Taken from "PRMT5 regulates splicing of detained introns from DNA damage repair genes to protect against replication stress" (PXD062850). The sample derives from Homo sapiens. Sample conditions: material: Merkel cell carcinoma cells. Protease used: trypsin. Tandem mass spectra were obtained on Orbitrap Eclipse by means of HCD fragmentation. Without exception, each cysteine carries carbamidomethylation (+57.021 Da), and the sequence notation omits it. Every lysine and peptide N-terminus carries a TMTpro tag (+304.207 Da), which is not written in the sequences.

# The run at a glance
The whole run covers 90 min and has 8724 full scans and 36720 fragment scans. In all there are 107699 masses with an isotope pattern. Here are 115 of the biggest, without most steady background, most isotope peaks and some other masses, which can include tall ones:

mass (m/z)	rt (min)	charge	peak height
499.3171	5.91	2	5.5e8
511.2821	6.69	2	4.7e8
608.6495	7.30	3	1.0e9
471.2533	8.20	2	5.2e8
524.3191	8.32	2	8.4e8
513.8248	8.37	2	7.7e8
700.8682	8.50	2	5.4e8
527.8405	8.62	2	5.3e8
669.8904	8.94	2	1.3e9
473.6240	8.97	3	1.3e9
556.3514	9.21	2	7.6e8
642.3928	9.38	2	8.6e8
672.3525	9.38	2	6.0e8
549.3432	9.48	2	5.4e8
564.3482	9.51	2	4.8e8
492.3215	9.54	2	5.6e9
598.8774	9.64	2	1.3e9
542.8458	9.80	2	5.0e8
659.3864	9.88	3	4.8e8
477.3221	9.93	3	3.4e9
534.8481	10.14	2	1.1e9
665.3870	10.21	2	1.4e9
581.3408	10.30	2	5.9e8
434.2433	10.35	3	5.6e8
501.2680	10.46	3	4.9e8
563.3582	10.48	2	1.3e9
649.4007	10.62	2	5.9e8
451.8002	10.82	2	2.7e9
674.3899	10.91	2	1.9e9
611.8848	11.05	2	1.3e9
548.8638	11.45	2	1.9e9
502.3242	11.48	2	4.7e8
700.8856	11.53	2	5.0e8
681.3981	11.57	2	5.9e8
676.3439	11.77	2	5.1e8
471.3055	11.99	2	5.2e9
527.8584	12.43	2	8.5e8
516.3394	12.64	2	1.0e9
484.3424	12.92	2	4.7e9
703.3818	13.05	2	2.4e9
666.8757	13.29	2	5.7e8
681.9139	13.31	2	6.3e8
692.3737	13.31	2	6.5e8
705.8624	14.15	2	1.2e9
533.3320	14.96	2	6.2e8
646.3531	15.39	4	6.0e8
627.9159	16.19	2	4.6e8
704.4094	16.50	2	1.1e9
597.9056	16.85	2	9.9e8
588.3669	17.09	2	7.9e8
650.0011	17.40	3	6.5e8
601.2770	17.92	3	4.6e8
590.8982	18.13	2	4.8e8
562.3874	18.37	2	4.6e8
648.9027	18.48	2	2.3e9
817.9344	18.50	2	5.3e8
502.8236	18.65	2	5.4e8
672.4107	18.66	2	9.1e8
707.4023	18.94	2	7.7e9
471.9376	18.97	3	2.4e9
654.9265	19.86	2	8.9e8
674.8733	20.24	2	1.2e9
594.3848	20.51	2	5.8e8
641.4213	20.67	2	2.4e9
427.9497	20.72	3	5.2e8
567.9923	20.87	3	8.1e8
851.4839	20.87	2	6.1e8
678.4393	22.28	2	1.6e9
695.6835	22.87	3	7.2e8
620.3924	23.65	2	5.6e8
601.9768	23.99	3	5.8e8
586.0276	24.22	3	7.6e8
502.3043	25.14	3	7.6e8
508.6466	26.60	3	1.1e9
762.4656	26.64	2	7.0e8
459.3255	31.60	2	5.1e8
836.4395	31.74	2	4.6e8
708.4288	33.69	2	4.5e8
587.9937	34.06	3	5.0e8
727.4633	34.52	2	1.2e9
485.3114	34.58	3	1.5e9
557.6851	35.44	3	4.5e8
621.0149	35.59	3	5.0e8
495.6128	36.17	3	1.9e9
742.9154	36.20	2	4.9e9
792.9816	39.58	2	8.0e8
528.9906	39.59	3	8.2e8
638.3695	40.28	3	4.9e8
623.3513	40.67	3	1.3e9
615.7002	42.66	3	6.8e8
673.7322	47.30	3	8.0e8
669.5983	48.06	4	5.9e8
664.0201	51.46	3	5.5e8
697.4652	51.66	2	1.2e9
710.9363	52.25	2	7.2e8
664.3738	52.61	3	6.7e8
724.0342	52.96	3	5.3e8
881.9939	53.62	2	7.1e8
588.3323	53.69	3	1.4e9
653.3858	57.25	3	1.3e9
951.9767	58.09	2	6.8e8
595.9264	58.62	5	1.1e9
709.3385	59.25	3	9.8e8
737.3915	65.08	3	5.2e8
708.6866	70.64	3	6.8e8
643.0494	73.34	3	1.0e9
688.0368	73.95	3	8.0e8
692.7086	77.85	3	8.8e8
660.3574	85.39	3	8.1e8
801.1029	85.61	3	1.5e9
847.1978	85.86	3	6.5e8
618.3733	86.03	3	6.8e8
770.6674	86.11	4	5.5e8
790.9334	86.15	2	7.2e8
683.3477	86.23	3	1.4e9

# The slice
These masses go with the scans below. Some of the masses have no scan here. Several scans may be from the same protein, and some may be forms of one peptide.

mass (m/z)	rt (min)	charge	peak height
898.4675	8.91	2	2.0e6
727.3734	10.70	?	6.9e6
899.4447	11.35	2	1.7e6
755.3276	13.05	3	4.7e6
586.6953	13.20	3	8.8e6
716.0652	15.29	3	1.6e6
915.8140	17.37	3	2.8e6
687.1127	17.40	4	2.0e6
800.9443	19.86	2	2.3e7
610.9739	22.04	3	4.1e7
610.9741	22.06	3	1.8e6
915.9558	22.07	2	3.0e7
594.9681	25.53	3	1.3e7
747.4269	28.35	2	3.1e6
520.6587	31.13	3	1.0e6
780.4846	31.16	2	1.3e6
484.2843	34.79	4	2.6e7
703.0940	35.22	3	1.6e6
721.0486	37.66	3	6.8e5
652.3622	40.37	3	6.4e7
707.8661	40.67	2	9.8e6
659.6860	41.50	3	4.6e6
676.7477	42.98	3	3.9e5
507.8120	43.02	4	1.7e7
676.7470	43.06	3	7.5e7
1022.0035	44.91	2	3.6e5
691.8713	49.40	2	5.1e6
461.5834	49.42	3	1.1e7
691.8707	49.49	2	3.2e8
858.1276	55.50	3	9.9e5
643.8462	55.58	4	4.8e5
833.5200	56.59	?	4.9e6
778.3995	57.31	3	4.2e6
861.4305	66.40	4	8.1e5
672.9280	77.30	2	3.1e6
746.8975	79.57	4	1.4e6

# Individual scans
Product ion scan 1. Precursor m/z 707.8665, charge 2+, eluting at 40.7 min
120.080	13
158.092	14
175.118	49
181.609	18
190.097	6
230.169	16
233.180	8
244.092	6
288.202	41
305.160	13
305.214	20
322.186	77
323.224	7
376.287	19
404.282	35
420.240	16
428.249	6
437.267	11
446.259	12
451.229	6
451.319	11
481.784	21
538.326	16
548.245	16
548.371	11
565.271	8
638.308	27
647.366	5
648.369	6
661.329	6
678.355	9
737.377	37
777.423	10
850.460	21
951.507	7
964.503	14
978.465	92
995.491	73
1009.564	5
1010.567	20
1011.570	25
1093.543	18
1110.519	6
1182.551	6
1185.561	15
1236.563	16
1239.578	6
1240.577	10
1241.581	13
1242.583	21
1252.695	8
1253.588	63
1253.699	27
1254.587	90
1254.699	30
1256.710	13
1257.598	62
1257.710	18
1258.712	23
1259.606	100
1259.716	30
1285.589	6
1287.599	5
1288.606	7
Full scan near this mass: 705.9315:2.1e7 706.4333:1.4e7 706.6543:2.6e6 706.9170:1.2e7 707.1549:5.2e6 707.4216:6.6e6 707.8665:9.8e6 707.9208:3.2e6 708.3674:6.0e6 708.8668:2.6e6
Fragment ions: y1 at 175.118, y2 at 322.186, y3 at 451.229, y4 at 565.271, y5 at 678.355, y6 at 777.423, y7 at 995.491, b1 at 420.240, b2 at 638.308, b3 at 737.377, b4 at 850.460, b5 at 964.503, b6 at 1093.543, y1-NH3 at 158.092, y2-NH3 at 305.160, y4-NH3 at 548.245, y5-NH3 at 661.329, y7-NH3 at 978.465, immonium F at 120.080, whole tag at 305.214
Match: DW(+31.99)VLNEFR 90%
From: Probable ATP-dependent RNA helicase DDX17 (DDX17, Q92841)

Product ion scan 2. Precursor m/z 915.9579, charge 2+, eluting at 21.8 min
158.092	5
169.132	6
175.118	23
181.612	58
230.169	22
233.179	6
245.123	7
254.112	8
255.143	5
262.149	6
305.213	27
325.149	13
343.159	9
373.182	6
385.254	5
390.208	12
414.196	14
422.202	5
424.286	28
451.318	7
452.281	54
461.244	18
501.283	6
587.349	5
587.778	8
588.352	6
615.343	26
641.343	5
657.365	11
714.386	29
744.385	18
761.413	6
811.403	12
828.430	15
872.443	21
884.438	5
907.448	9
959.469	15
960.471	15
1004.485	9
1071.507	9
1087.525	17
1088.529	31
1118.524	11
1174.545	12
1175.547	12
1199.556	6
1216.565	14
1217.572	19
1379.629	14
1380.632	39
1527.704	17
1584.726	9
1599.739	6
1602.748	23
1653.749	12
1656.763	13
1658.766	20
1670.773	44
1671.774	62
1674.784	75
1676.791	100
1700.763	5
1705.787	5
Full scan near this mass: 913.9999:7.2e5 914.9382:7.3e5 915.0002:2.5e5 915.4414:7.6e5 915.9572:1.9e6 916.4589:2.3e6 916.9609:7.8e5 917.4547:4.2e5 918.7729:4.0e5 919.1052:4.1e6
Fragment ions: y1 at 175.118, y2 at 262.149, y4 at 390.208, y5 at 461.244, y7 at 657.365, y8 at 714.386, y9 at 828.430, y10 at 959.469, y11 at 1087.525, y12 at 1216.565, y13 at 1379.629, b1 at 452.281, b2 at 615.343, b3 at 744.385, b4 at 872.443, b7 at 1174.545, y1-NH3 at 158.092, y2-NH3 at 245.123, y4-NH3 at 373.182, y9-NH3 at 811.403, a1 at 424.286, a2 at 587.349, p-NH3++ at 907.448, whole tag at 305.213, y10 isotope at 960.471, b7 isotope at 1175.547, y12 isotope at 1217.572
Match: FYEQMNGPVAGASR 99%
From: Elongation factor 1-delta (EEF1D, P29692)

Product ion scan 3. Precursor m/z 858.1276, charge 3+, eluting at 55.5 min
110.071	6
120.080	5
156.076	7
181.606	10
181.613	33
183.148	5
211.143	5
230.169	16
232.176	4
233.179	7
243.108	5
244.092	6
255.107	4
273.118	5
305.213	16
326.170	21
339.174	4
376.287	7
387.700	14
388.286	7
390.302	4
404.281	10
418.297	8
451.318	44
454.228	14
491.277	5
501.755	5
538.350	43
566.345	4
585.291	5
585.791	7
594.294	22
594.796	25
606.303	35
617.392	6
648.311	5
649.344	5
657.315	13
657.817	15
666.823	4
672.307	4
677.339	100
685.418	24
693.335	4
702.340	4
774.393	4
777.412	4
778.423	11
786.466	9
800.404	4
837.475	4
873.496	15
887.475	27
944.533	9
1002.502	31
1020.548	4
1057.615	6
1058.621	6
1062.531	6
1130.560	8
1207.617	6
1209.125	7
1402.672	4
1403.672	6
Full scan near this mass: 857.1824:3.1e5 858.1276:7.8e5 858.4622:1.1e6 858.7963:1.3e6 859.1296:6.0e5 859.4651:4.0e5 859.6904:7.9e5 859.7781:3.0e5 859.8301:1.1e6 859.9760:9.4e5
Fragment ions: y1 at 451.318, y2 at 538.350, y3 at 685.418, y4 at 786.466, y5 at 873.496, y6 at 944.533, y7 at 1057.615, b2 at 491.277, b3 at 606.303, b4 at 677.339, b5 at 774.393, b6 at 887.475, b7 at 1002.502, b8 at 1130.560, b12 at 1402.672, a4 at 649.344, internal-PL-CO at 183.148, internal-PL at 211.143, internal-DQ at 244.092, internal-QGS-H2O at 255.107, internal-QGS at 273.118, internal-PLD at 326.170, internal-PLDQ at 454.228, immonium F at 120.080, whole tag at 305.213, y7 isotope at 1058.621, b12 isotope at 1403.672
Match: GEDAPLDQGSGAILASTFSK 99%
From: tRNA (guanine-N(7)-)-methyltransferase non-catalytic subunit WDR4 (WDR4, P57081)

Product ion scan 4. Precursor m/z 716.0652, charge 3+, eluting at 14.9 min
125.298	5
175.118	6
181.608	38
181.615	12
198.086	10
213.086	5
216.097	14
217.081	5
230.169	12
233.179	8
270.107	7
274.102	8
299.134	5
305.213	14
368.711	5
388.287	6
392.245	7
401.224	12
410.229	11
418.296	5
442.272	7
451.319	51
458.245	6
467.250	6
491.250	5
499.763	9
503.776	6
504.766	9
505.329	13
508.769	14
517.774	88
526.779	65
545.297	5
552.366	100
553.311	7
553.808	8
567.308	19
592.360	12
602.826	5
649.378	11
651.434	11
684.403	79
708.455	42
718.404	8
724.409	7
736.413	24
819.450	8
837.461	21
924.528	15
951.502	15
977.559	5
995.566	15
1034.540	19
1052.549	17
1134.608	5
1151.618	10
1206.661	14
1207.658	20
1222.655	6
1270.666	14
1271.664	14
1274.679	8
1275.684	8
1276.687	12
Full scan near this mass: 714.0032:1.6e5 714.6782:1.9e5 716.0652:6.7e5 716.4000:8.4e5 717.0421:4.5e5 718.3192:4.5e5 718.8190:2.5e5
Fragment ions: y1 at 451.319, y2 at 552.366, y3 at 651.434, y4 at 708.455, y6 at 924.528, y7 at 995.566, b1 at 392.245, b2 at 505.329, b3 at 592.360, b4 at 649.378, b5 at 736.413, b6 at 837.461, b7 at 951.502, b8 at 1052.549, b9 at 1151.618, b10 at 1222.655, y7-H2O at 977.559, b5-H2O at 718.404, b6-H2O at 819.450, b8-H2O at 1034.540, internal-SEG at 274.102, whole tag at 305.213
Match: SLSGSTNTVASEGVTK 99%
From: Syntaxin-binding protein 5-like (STXBP5L, Q9Y2K9)

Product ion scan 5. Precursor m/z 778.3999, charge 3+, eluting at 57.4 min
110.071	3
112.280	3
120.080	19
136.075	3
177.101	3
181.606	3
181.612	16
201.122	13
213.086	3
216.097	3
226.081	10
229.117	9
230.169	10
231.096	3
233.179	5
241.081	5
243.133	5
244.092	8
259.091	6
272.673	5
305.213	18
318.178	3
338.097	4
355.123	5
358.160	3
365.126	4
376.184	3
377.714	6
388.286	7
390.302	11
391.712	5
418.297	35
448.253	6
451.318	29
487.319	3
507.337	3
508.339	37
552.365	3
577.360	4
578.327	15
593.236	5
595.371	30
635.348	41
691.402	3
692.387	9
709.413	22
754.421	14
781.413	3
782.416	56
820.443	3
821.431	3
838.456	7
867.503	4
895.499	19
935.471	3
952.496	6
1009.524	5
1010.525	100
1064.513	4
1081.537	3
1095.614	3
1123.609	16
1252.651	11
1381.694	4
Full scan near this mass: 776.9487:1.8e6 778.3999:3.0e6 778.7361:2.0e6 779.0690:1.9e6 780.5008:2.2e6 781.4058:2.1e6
Fragment ions: y1 at 451.318, y2 at 508.339, y3 at 595.371, y4 at 709.413, y5 at 838.456, y6 at 952.496, y7 at 1081.537, b1 at 418.297, b2 at 578.327, b3 at 635.348, b4 at 782.416, b5 at 895.499, b6 at 1010.525, b7 at 1123.609, b8 at 1252.651, b9 at 1381.694, y3-H2O at 577.360, y4-H2O at 691.402, y4-NH3 at 692.387, y5-H2O at 820.443, y5-NH3 at 821.431, y6-NH3 at 935.471, y7-NH3 at 1064.513, a1 at 390.302, a4 at 754.421, a5 at 867.503, a7 at 1095.614, internal-LD-CO at 201.122, internal-EN-CO at 216.097, internal-EN-H2O at 226.081, internal-LD at 229.117, internal-EE-CO at 231.096, internal-EE-H2O at 241.081, internal-IE at 243.133, internal-EN at 244.092, internal-EE at 259.091, internal-GFL at 318.178, internal-DIE at 358.160, internal-CGF at 365.126, internal-FLD at 376.184, immonium F at 120.080, whole tag at 305.213
Match: ICGFLDIEENENSGK 99%
From: Pleckstrin homology domain-containing family A member 1 (PLEKHA1, Q9HB21)

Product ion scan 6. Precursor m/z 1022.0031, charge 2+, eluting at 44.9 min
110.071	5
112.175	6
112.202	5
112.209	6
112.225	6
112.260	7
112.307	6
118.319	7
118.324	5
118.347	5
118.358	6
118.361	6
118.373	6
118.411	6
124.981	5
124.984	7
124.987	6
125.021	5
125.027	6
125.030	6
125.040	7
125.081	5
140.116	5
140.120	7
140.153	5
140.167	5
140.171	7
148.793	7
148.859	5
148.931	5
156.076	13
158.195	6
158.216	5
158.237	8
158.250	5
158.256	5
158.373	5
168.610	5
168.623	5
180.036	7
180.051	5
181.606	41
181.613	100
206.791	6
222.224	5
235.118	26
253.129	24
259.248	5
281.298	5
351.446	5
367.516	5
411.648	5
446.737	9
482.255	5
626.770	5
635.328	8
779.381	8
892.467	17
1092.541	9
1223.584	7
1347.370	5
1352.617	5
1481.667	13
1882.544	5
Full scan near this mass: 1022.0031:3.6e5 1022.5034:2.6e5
Fragment ions: y1 at 156.076, y2 at 253.129, b3 at 635.328, b5 at 779.381, b6 at 892.467, b8 at 1092.541, b9 at 1223.584, b10 at 1352.617, b11 at 1481.667, y2-H2O at 235.118, immonium H at 110.071
Match: SQDSGIAEMEELPVPH 99%
From: Phytanoyl-CoA hydroxylase-interacting protein-like (PHYHIPL, Q96FC7)

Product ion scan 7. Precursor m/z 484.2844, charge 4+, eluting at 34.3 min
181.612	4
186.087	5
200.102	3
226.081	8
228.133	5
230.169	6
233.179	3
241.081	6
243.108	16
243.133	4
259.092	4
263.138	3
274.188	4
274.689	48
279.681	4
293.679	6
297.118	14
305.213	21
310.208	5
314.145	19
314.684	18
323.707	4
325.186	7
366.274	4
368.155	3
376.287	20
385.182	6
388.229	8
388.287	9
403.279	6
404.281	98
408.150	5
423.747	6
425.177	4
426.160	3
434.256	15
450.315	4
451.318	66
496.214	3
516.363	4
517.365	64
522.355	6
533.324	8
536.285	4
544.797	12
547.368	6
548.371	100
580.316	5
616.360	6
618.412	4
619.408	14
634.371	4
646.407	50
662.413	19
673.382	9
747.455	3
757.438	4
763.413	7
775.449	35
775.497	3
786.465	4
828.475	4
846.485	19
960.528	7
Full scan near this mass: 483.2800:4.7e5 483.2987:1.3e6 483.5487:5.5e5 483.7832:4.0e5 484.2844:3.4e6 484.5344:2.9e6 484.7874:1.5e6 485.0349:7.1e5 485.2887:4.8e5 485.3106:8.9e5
Fragment ions: y1 at 451.318, y2 at 548.371, y2++ at 274.689, y3 at 662.413, y4 at 775.497, b1 at 404.281, b2 at 517.365, b3 at 646.407, b4 at 775.449, b5 at 846.485, b6 at 960.528, b4-H2O at 757.438, b5-H2O at 828.475, a1 at 376.287, a3 at 618.412, a4 at 747.455, internal-AN at 186.087, internal-QA at 200.102, internal-IN at 228.133, internal-EE-H2O at 241.081, internal-NQ at 243.108, internal-LE at 243.133, internal-EE at 259.092, internal-ANQ at 314.145, internal-INP at 325.186, internal-ANQA at 385.182, whole tag at 305.213
Match: VLEEANQAINPK 99%
From: Probable ATP-dependent RNA helicase DDX17 (DDX17, Q92841)

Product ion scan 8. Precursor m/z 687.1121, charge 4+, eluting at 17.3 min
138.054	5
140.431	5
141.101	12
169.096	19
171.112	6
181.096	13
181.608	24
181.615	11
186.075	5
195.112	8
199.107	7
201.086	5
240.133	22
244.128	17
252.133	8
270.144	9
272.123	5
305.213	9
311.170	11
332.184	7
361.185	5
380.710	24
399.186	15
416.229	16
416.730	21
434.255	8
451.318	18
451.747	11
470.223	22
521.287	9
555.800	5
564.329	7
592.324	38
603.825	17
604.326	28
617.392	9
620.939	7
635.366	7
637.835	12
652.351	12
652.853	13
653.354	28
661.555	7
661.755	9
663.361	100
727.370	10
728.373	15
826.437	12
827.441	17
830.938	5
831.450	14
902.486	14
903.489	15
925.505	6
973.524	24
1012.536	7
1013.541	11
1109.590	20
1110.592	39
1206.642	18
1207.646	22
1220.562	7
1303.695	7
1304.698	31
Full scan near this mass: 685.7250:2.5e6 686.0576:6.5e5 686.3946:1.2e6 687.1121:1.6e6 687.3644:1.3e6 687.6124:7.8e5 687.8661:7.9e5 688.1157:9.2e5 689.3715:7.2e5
Fragment ions: y2 at 244.128, y4 at 470.223, y6 at 727.370, y7 at 826.437, y8 at 925.505, y9 at 1012.536, y10 at 1109.590, y11 at 1206.642, y11++ at 603.825, y12 at 1303.695, y12++ at 652.351, b1 at 434.255, b2 at 521.287, b3 at 592.324, b4 at 663.361, b6 at 831.450, b7 at 902.486, b8 at 973.524, a3 at 564.329, a4 at 635.366, internal-AAP at 240.133, internal-APT-H2O at 252.133, internal-APT at 270.144, internal-AEA at 272.123, internal-AAPA at 311.170, internal-PTAE at 399.186, whole tag at 305.213, y12++ isotope at 652.853, b7 isotope at 903.489, y11 isotope at 1207.646
Match: ESAAPAAAPTAEAPPPSVVTRPEPQ 99%
From: Probable ATP-dependent RNA helicase DDX17 (DDX17, Q92841)

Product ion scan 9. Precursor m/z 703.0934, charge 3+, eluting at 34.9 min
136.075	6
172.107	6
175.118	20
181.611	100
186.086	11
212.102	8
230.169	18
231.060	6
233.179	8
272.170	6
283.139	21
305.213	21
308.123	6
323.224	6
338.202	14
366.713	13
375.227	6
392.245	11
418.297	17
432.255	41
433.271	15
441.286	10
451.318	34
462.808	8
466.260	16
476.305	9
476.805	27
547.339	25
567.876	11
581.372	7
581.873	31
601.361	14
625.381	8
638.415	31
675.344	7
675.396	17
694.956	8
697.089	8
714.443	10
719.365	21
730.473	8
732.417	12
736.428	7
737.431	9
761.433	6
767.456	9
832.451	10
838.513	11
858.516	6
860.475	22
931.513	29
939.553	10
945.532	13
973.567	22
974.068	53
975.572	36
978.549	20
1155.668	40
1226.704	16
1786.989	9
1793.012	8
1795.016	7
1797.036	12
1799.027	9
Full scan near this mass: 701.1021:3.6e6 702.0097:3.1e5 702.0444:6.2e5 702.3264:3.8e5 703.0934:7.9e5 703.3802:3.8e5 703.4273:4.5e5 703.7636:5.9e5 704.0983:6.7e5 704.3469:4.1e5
Fragment ions: y1 at 175.118, y4 at 432.255, y7 at 719.365, y8 at 832.451, y9 at 945.532, y11 at 1155.668, y12 at 1226.704, y14++ at 858.516, b1 at 392.245, b3++ at 441.286, b4++ at 476.805, b6++ at 581.873, b7++ at 638.415, b8++ at 694.956, b9++ at 730.473, b11++ at 838.513, p-H2O+++ at 697.089, whole tag at 305.213
Match: SGKAPILIATDVASR 99%
From: Probable ATP-dependent RNA helicase DDX17 (DDX17, Q92841)

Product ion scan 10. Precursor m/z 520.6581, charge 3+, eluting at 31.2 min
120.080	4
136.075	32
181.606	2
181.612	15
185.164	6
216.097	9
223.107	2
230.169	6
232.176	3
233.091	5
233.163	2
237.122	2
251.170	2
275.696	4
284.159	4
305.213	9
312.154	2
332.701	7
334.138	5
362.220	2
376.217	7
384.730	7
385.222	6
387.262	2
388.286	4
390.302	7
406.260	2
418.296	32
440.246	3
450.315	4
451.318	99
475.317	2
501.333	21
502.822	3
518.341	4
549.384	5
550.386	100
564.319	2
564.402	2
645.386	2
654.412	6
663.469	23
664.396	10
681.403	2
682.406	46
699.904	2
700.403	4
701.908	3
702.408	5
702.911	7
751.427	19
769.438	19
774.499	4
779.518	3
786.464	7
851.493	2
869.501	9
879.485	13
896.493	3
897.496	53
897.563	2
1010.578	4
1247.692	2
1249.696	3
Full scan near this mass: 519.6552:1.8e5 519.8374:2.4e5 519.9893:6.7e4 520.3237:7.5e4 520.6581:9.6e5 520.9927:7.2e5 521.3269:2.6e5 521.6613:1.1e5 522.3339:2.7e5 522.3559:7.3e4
Fragment ions: y1 at 451.318, y2 at 550.386, y2++ at 275.696, y3 at 663.469, b1 at 418.296, b3 at 682.406, b4 at 769.438, b5 at 897.496, b6 at 1010.578, y4-NH3 at 774.499, b2-H2O at 501.333, b3-H2O at 664.396, b4-H2O at 751.427, b5-H2O at 879.485, a1 at 390.302, a3 at 654.412, a5 at 869.501, internal-SQ at 216.097, immonium Y at 136.075, whole tag at 305.213
Match: ITYSQIVK 99%
From: Rab proteins geranylgeranyltransferase component A 2 (CHML, P26374)

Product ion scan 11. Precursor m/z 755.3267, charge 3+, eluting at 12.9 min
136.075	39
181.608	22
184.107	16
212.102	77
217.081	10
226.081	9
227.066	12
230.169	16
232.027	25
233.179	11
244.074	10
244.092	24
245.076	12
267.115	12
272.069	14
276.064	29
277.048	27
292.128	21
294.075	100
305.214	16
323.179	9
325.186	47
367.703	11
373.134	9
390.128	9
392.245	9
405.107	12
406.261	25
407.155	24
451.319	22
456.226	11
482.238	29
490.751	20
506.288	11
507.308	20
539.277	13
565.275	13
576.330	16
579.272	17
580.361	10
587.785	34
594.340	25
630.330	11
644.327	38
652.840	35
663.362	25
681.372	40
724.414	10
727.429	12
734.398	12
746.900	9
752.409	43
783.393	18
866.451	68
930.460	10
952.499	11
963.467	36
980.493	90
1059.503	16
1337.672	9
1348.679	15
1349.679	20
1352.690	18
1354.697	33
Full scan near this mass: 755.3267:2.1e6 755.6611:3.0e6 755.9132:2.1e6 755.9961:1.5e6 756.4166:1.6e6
Fragment ions: y2 at 294.075, b1 at 406.261, b2 at 507.308, b3 at 594.340, b4 at 681.372, b5 at 752.409, b6 at 866.451, b7 at 980.493, y2-H2O at 276.064, y3-H2O at 405.107, b3-H2O at 576.330, b4-H2O at 663.362, b5-H2O at 734.398, b7-NH3 at 963.467, a5 at 724.414, a7 at 952.499, internal-PNL at 325.186, internal-QDE at 373.134, internal-YQD at 407.155, internal-PNLM at 456.226, immonium Y at 136.075, whole tag at 305.214
Match: TTSSANNPNLMYQDECD 99%
From: Probable ATP-dependent RNA helicase DDX17 (DDX17, Q92841)

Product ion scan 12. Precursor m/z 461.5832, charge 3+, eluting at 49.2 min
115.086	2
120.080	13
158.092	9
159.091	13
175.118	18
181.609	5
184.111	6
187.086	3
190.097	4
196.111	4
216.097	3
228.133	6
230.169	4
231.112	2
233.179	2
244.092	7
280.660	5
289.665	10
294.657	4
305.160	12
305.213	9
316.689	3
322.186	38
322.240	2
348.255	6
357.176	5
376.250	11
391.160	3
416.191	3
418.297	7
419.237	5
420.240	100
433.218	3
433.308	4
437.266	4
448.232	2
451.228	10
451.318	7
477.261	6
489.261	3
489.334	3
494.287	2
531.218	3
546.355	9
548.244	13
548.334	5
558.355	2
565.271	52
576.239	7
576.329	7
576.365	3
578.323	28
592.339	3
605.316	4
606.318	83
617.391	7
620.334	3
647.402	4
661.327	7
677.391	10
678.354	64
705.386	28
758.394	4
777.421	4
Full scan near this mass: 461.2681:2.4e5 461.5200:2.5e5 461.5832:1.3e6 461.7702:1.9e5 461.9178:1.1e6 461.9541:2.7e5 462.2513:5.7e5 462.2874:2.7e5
Against scan 1, this peptide measures about 31.99 Da lighter. Recurring here: scan 1's b1, y1, y2, y3, y4, y5 and y6. Shifted by that mass: that scan's b2 to 606.318, b3 to 705.386.
Fragment ions: y1 at 175.118, y2 at 322.186, y3 at 451.228, y4 at 565.271, y5 at 678.354, y6 at 777.421, b1 at 420.240, b2 at 606.318, b3 at 705.386, y1-NH3 at 158.092, y2-NH3 at 305.160, y3-H2O at 433.218, y4-NH3 at 548.244, y5-NH3 at 661.327, a2 at 578.323, a3 at 677.391, internal-NE-CO at 216.097, internal-LN at 228.133, internal-NE at 244.092, internal-LNE at 357.176, internal-NEF at 391.160, immonium F at 120.080, immonium W at 159.091, whole tag at 305.213
Match: DWVLNEFR 99%
From: Probable ATP-dependent RNA helicase DDX17 (DDX17, Q92841)

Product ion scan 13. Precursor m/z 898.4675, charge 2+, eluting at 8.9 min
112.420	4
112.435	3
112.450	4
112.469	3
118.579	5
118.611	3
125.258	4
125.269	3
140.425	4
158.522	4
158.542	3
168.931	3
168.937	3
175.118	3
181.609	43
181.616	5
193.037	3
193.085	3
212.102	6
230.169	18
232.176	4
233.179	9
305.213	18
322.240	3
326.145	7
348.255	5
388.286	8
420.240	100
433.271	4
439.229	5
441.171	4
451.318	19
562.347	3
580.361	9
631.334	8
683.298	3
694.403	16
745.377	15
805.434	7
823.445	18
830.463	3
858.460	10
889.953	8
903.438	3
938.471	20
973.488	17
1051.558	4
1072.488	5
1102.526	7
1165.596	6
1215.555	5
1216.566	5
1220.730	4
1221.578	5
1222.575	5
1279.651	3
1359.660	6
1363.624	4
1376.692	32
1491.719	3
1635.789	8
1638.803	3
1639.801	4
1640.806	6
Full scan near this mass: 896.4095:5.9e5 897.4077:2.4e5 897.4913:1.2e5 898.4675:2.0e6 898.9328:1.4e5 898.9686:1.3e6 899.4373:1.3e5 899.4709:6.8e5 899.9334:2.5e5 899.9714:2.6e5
Fragment ions: y1 at 451.318, y2 at 580.361, y3 at 694.403, y4 at 823.445, y5 at 938.471, y6 at 1051.558, y7 at 1165.596, y8 at 1279.651, y9 at 1376.692, b1 at 420.240, b3 at 631.334, b4 at 745.377, b5 at 858.460, b6 at 973.488, b7 at 1102.526, b8 at 1216.566, y2-H2O at 562.347, y4-H2O at 805.434, y9-NH3 at 1359.660, a5 at 830.463, p-NH3++ at 889.953, internal-PN at 212.102, internal-PNN at 326.145, internal-PNNI at 439.229, internal-PNNIDE at 683.298, whole tag at 305.213
Match: DPNNIDENEK 99%
From: Syntaxin-binding protein 5-like (STXBP5L, Q9Y2K9)

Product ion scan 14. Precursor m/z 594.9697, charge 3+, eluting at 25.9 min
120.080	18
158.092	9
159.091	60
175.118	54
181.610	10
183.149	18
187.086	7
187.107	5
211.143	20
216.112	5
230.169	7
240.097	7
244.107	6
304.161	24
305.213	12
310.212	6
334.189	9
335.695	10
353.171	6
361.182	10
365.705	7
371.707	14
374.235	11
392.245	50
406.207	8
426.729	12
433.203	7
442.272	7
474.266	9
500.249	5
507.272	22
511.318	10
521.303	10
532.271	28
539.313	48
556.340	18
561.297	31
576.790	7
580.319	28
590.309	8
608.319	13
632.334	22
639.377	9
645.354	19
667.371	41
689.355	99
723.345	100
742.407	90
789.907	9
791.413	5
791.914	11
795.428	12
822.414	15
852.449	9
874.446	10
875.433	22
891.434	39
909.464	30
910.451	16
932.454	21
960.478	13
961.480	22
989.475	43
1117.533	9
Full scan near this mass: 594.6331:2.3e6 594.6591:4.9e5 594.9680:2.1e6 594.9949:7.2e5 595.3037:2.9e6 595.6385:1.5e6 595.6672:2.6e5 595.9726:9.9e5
Fragment ions: y1 at 175.118, y2 at 304.161, y3 at 433.203, y4 at 532.271, y5 at 645.354, y6 at 742.407, y6++ at 371.707, y8 at 960.478, b1 at 392.245, b2 at 507.272, b3 at 608.319, b4 at 723.345, b5 at 822.414, y1-NH3 at 158.092, b3-H2O at 590.309, b6-H2O at 891.434, a3 at 580.319, internal-PL-CO at 183.149, internal-VS at 187.107, internal-PL at 211.143, internal-PLV at 310.212, whole tag at 305.213, y8 isotope at 961.480
Match: SDTDVSMPLVEER at M+1 99%
From: Queuosine 5'-phosphate N-glycosylase/hydrolase (QNG1, Q5T6V5)

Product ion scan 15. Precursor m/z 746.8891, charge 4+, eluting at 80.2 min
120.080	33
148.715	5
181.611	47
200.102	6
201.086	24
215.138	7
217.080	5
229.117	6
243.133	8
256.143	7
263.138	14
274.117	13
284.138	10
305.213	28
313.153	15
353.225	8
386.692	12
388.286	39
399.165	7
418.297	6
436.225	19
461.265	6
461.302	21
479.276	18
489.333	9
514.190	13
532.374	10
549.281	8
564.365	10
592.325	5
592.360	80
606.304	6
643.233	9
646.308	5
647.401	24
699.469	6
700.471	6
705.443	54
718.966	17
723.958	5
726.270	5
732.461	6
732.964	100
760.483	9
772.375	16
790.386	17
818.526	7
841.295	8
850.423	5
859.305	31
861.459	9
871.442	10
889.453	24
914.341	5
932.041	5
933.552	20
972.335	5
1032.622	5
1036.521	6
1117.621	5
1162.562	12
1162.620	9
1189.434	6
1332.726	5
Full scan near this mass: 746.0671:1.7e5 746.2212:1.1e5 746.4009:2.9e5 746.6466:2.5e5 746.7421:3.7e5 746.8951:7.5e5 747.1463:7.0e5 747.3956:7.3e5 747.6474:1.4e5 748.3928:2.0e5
Fragment ions: b2 at 479.276, b3 at 592.360, b4 at 705.443, b5 at 818.526, b6 at 933.552, b7 at 1032.622, b8++ at 732.964, b11++ at 932.041, y2-H2O at 201.086, b2-H2O at 461.265, b8-H2O++ at 723.958, a3 at 564.365, internal-PWD at 399.165, internal-PWDD at 514.190, internal-PWDDE at 643.233, internal-DVK at 647.401, internal-LDVK at 760.483, whole tag at 305.213
Match: SSILLDVKPWDDETDMAQLEA 90%
From: Elongation factor 1-delta (EEF1D, P29692)

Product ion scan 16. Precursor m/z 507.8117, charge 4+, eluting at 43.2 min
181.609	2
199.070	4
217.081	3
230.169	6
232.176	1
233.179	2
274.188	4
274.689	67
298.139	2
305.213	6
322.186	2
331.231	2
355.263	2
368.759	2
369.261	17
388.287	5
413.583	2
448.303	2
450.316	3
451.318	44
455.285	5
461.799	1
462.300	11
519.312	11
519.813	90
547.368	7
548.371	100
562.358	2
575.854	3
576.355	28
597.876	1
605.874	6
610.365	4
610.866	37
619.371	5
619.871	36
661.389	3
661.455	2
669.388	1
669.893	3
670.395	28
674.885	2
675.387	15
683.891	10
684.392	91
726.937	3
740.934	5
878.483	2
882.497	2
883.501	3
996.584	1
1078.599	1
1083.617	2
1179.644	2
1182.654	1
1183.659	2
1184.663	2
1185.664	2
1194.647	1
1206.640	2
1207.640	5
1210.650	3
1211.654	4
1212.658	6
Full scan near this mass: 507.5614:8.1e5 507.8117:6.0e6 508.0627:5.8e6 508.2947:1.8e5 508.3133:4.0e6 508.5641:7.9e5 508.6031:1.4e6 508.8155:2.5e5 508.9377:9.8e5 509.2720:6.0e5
Fragment ions: y1 at 451.318, y2 at 548.371, y2++ at 274.689, y3 at 661.455, y3++ at 331.231, b1++ at 369.261, b2++ at 462.300, b3++ at 519.813, b4++ at 576.355, b5++ at 619.871, b6++ at 684.392, b7++ at 740.934, b5-H2O++ at 610.866, b6-H2O++ at 675.387, internal-SE-H2O at 199.070, internal-SE at 217.081, whole tag at 305.213
Match: KWDLSELPK 99%
From: Probable ATP-dependent RNA helicase DDX17 (DDX17, Q92841)

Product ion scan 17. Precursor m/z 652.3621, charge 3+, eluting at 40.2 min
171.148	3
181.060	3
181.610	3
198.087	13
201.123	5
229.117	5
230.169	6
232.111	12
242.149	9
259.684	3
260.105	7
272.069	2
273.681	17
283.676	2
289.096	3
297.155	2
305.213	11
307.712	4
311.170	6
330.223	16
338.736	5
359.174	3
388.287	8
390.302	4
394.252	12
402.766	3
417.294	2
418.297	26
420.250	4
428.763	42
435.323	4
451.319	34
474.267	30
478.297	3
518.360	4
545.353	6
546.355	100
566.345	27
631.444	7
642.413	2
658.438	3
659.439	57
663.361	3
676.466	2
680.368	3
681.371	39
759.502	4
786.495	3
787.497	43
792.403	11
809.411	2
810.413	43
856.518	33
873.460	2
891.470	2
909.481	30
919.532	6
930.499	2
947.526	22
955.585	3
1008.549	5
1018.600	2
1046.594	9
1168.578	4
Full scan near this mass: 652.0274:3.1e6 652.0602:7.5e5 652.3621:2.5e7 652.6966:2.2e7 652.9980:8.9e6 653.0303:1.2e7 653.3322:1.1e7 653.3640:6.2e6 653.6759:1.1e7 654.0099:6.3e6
Fragment ions: y1 at 451.319, y2 at 566.345, y2++ at 283.676, y3 at 681.371, y4 at 810.413, y5 at 909.481, y6 at 1008.549, y7 at 1168.578, b1 at 418.297, b2 at 546.355, b3 at 659.439, b4 at 787.497, b5 at 947.526, b6 at 1046.594, y3-H2O at 663.361, y4-H2O at 792.403, y5-H2O at 891.470, b3-NH3 at 642.413, b5-NH3 at 930.499, a1 at 390.302, a2 at 518.360, a3 at 631.444, a4 at 759.502, a5 at 919.532, a6 at 1018.600, internal-VE-CO at 201.123, internal-VE at 229.117, internal-CV-CO at 232.111, internal-QI at 242.149, internal-CV at 260.105, internal-QC at 289.096, internal-CVV at 359.174, whole tag at 305.213
Match: LQIQCVVEDDK 99%
From: Elongation factor 1-delta (EEF1D, P29692) (or a close relative)

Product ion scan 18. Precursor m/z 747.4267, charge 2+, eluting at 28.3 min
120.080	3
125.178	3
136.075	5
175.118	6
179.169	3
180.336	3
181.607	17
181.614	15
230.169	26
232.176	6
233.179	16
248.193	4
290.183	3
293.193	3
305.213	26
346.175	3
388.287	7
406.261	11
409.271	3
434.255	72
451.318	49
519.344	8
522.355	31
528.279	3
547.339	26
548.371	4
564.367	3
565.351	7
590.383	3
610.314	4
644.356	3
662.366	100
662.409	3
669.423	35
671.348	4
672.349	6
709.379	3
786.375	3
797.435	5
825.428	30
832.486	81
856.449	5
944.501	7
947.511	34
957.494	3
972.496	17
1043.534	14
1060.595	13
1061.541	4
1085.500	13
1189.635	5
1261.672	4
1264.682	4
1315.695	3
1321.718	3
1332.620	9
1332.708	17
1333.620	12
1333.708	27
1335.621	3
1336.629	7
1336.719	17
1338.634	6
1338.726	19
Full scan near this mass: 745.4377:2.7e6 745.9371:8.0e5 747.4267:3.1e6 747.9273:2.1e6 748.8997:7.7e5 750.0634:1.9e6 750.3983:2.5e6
Fragment ions: y1 at 451.318, y2 at 522.355, y3 at 669.423, y4 at 832.486, y5 at 947.511, y6 at 1060.595, b1 at 434.255, b2 at 547.339, b3 at 662.366, b4 at 825.428, b5 at 972.496, b6 at 1043.534, b3-H2O at 644.356, a1 at 406.261, a2 at 519.344, a4 at 797.435, a5 at 944.501, immonium F at 120.080, immonium Y at 136.075, whole tag at 305.213
Match: ELDYFAK 99%
From: Phosphoglycerate kinase 2 (PGK2, P07205)

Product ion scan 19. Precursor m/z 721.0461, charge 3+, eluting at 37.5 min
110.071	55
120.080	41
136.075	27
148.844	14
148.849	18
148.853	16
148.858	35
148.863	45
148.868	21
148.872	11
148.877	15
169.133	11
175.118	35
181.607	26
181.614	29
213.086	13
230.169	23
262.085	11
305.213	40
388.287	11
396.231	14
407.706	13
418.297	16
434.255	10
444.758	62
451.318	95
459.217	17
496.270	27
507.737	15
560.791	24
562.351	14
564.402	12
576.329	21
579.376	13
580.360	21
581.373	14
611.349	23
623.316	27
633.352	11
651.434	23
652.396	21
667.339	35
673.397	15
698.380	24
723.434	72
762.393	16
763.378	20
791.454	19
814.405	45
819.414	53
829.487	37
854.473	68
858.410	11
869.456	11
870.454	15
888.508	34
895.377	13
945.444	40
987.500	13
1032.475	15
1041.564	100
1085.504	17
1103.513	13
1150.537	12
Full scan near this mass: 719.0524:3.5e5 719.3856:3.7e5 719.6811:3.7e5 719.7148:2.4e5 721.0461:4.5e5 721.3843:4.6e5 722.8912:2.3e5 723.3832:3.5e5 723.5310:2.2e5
Fragment ions: y1 at 175.118, y7 at 673.397, y9 at 829.487, y11 at 1041.564, b1 at 418.297, b3 at 652.396, b4 at 723.434, b5 at 854.473, b6++ at 496.270, b7++ at 560.791, immonium H at 110.071, immonium Y at 136.075, whole tag at 305.213
Match: LYAAMHEPDGVAGVSAIR 99%
From: Serine/threonine-protein kinase ATR (ATR, Q13535)

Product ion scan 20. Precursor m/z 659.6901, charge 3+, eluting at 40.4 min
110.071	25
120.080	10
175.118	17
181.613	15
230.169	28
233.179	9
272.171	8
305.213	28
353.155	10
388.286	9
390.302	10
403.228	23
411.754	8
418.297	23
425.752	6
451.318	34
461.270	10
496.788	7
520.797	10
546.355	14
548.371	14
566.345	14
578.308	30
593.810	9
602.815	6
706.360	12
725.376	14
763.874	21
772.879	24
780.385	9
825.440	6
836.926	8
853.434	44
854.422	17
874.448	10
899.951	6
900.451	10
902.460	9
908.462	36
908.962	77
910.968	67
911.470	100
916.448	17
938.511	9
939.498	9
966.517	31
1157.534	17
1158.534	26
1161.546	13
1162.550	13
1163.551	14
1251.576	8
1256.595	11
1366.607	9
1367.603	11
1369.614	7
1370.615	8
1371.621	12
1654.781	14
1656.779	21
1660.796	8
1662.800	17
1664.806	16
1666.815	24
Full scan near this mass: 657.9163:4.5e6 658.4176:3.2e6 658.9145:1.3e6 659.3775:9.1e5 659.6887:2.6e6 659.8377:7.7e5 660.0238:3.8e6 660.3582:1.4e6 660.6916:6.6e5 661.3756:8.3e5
Fragment ions: y1 at 451.318, y2 at 566.345, y10++ at 780.385, b1 at 418.297, b2 at 546.355, a1 at 390.302, whole tag at 305.213
Match: LQIQCVVEDDK with a sodium ion in place of a proton (+21.982 Da); the site is not settled 30%; or other 70%
From: Elongation factor 1-delta (EEF1D, P29692) (or a close relative), if the peptide is right

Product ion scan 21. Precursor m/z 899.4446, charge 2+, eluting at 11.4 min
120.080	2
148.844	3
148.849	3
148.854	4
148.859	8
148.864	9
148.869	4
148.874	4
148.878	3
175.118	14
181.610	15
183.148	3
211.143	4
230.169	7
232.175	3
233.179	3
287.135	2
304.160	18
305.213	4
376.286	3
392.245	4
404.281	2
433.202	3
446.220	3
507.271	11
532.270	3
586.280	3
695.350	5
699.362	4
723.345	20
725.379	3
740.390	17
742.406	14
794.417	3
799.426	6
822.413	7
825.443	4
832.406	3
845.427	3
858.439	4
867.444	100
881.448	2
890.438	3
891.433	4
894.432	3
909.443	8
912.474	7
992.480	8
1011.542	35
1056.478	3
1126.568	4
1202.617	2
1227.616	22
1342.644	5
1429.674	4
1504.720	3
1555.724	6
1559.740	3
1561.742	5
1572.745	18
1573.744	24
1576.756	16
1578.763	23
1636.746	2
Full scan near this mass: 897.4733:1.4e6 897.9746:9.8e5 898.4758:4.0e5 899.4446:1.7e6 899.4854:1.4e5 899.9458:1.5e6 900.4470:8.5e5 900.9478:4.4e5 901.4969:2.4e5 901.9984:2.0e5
Fragment ions: y1 at 175.118, y2 at 304.160, y3 at 433.202, y4 at 532.270, y6 at 742.406, b1 at 392.245, b2 at 507.271, b4 at 723.345, b5 at 822.413, b6 at 909.443, b7 at 1056.478, y2-NH3 at 287.135, y6-NH3 at 725.379, y7-CH4SO at 825.443, y8-CH4SO at 912.474, y9-CH4SO at 1011.542, y10-CH4SO at 1126.568, y11-CH4SO at 1227.616, y12-CH4SO at 1342.644, b6-H2O at 891.433, b7-CH4SO at 992.480, b9-CH4SO at 1202.617, a4 at 695.350, a5 at 794.417, a6 at 881.448, p-CH4SO++ at 867.444, p-H2O++ at 890.438, whole tag at 305.213
Match: SDTDVSM(+15.99)PLVEER 99%
From: Queuosine 5'-phosphate N-glycosylase/hydrolase (QNG1, Q5T6V5)

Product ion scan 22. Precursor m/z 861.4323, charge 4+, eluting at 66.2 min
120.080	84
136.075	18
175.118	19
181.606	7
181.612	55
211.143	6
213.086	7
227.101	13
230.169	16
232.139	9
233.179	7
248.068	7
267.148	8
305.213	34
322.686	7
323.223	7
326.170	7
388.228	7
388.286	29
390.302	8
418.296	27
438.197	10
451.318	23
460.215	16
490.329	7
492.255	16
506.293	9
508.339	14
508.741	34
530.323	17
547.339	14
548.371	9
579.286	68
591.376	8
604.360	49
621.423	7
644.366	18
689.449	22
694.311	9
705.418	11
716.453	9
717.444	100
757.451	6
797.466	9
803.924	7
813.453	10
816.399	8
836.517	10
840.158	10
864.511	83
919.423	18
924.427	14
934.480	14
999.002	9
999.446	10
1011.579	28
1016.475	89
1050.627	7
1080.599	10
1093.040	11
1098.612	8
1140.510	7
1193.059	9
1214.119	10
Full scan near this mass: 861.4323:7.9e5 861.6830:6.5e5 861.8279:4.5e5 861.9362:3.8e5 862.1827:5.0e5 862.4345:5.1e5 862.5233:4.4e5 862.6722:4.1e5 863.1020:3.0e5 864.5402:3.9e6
Fragment ions: y1 at 175.118, y2 at 232.139, y4 at 492.255, y5 at 579.286, y6 at 694.311, y8 at 919.423, y8++ at 460.215, y9 at 1016.475, y9++ at 508.741, y12++ at 803.924, y14++ at 934.480, y15++ at 999.002, y17++ at 1093.040, b1 at 418.296, b2 at 547.339, b3 at 604.360, b4 at 717.444, b5 at 864.511, b6 at 1011.579, b7 at 1098.612, b16++ at 1214.119, y9-NH3 at 999.446, b7-H2O at 1080.599, a1 at 390.302, a4 at 689.449, a5 at 836.517, internal-SC at 248.068, internal-PPQD at 438.197, internal-GK at 490.329, internal-TGK at 591.376, internal-NTGK at 705.418, immonium F at 120.080, immonium Y at 136.075, whole tag at 305.213
Match: LEGIFFSCSTEFNTGKPPQDSPYGR 99%
From: Phytanoyl-CoA hydroxylase-interacting protein-like (PHYHIPL, Q96FC7)

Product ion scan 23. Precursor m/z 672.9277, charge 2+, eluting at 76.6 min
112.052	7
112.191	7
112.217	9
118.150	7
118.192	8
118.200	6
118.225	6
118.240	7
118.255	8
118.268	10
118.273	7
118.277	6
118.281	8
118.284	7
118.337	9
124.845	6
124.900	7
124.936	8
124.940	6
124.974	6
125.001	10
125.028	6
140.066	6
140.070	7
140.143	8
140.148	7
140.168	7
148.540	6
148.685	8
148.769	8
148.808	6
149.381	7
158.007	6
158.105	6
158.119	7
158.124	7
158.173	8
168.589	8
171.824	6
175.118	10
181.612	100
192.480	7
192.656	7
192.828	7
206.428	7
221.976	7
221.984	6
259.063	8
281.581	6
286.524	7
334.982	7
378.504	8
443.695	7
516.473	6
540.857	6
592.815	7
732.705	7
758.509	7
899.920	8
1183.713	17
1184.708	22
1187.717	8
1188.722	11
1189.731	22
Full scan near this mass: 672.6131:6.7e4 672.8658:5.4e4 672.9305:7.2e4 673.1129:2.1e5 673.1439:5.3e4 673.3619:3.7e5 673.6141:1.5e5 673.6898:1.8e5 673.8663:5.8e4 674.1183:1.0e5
Fragment ions: none
Match: unidentified

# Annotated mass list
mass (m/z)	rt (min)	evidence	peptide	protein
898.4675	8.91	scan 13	DPNNIDENEK	STXBP5L
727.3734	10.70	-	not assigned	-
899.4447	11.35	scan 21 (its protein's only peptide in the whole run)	SDTDVSM(+15.99)PLVEER	QNG1 (rests on one peptide)
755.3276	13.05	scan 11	TTSSANNPNLMYQDECD	DDX17
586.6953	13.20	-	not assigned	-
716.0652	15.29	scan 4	SLSGSTNTVASEGVTK	STXBP5L
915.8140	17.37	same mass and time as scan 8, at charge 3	ESAAPAAAPTAEAPPPSVVTRPEPQ	DDX17
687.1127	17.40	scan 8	ESAAPAAAPTAEAPPPSVVTRPEPQ	DDX17
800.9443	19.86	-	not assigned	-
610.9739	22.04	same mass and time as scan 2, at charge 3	FYEQMNGPVAGASR	EEF1D
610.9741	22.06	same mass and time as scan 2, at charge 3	FYEQMNGPVAGASR	EEF1D
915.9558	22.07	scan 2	FYEQMNGPVAGASR	EEF1D
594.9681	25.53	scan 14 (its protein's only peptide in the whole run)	SDTDVSMPLVEER at M+1	QNG1 (rests on one peptide)
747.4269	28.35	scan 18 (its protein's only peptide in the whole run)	ELDYFAK	PGK2 (rests on one peptide)
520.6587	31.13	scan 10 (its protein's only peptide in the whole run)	ITYSQIVK	CHML (rests on one peptide)
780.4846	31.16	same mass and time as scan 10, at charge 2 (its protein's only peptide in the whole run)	ITYSQIVK	CHML (rests on one peptide)
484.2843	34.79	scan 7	VLEEANQAINPK	DDX17
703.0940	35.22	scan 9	SGKAPILIATDVASR	DDX17
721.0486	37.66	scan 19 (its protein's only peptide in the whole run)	LYAAMHEPDGVAGVSAIR	ATR (rests on one peptide)
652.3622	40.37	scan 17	LQIQCVVEDDK	EEF1D (or a close relative)
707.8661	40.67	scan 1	DW(+31.99)VLNEFR	DDX17
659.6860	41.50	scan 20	LQIQCVVEDDK and a sodium ion in place of a proton (+21.982 Da), position not fixed by the fragments (only a guess)	EEF1D (or a close relative), if the peptide is right
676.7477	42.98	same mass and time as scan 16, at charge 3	KWDLSELPK	DDX17
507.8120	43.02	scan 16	KWDLSELPK	DDX17
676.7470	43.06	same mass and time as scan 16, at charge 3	KWDLSELPK	DDX17
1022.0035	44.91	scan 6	SQDSGIAEMEELPVPH	PHYHIPL
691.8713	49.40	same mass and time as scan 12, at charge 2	DWVLNEFR	DDX17
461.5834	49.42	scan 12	DWVLNEFR	DDX17
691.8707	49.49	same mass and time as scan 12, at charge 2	DWVLNEFR	DDX17
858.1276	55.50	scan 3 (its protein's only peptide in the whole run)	GEDAPLDQGSGAILASTFSK	WDR4 (rests on one peptide)
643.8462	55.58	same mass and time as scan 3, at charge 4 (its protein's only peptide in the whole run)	GEDAPLDQGSGAILASTFSK	WDR4 (rests on one peptide)
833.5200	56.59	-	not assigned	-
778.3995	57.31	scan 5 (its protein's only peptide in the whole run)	ICGFLDIEENENSGK	PLEKHA1 (rests on one peptide)
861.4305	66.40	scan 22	LEGIFFSCSTEFNTGKPPQDSPYGR	PHYHIPL
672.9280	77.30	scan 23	not assigned	-
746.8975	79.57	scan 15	SSILLDVKPWDDETDMAQLEA	EEF1D

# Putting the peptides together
- Scans 1, 7, 8, 9, 11, 12 and 16: 6 peptides of Probable ATP-dependent RNA helicase DDX17 (DDX17, Q92841). These scans cover residues 36-60, 121-129, 458-480, 536-547 and 569-585 of its 729 residues.
- Scans 2, 15 and 17: 3 peptides of Elongation factor 1-delta (EEF1D, P29692). These scans cover residues 25-38, 196-216 and 243-253 of its 281 residues. 1 of the peptides could also come from a close relative. Scan 20 may belong here too.
- Scans 4 and 13: 2 peptides of Syntaxin-binding protein 5-like (STXBP5L, Q9Y2K9). These scans cover residues 589-604 and 918-927 of its 1186 residues.
- Scans 6 and 22: 2 peptides of Phytanoyl-CoA hydroxylase-interacting protein-like (PHYHIPL, Q96FC7). These scans cover residues 39-54 and 225-249 of its 376 residues.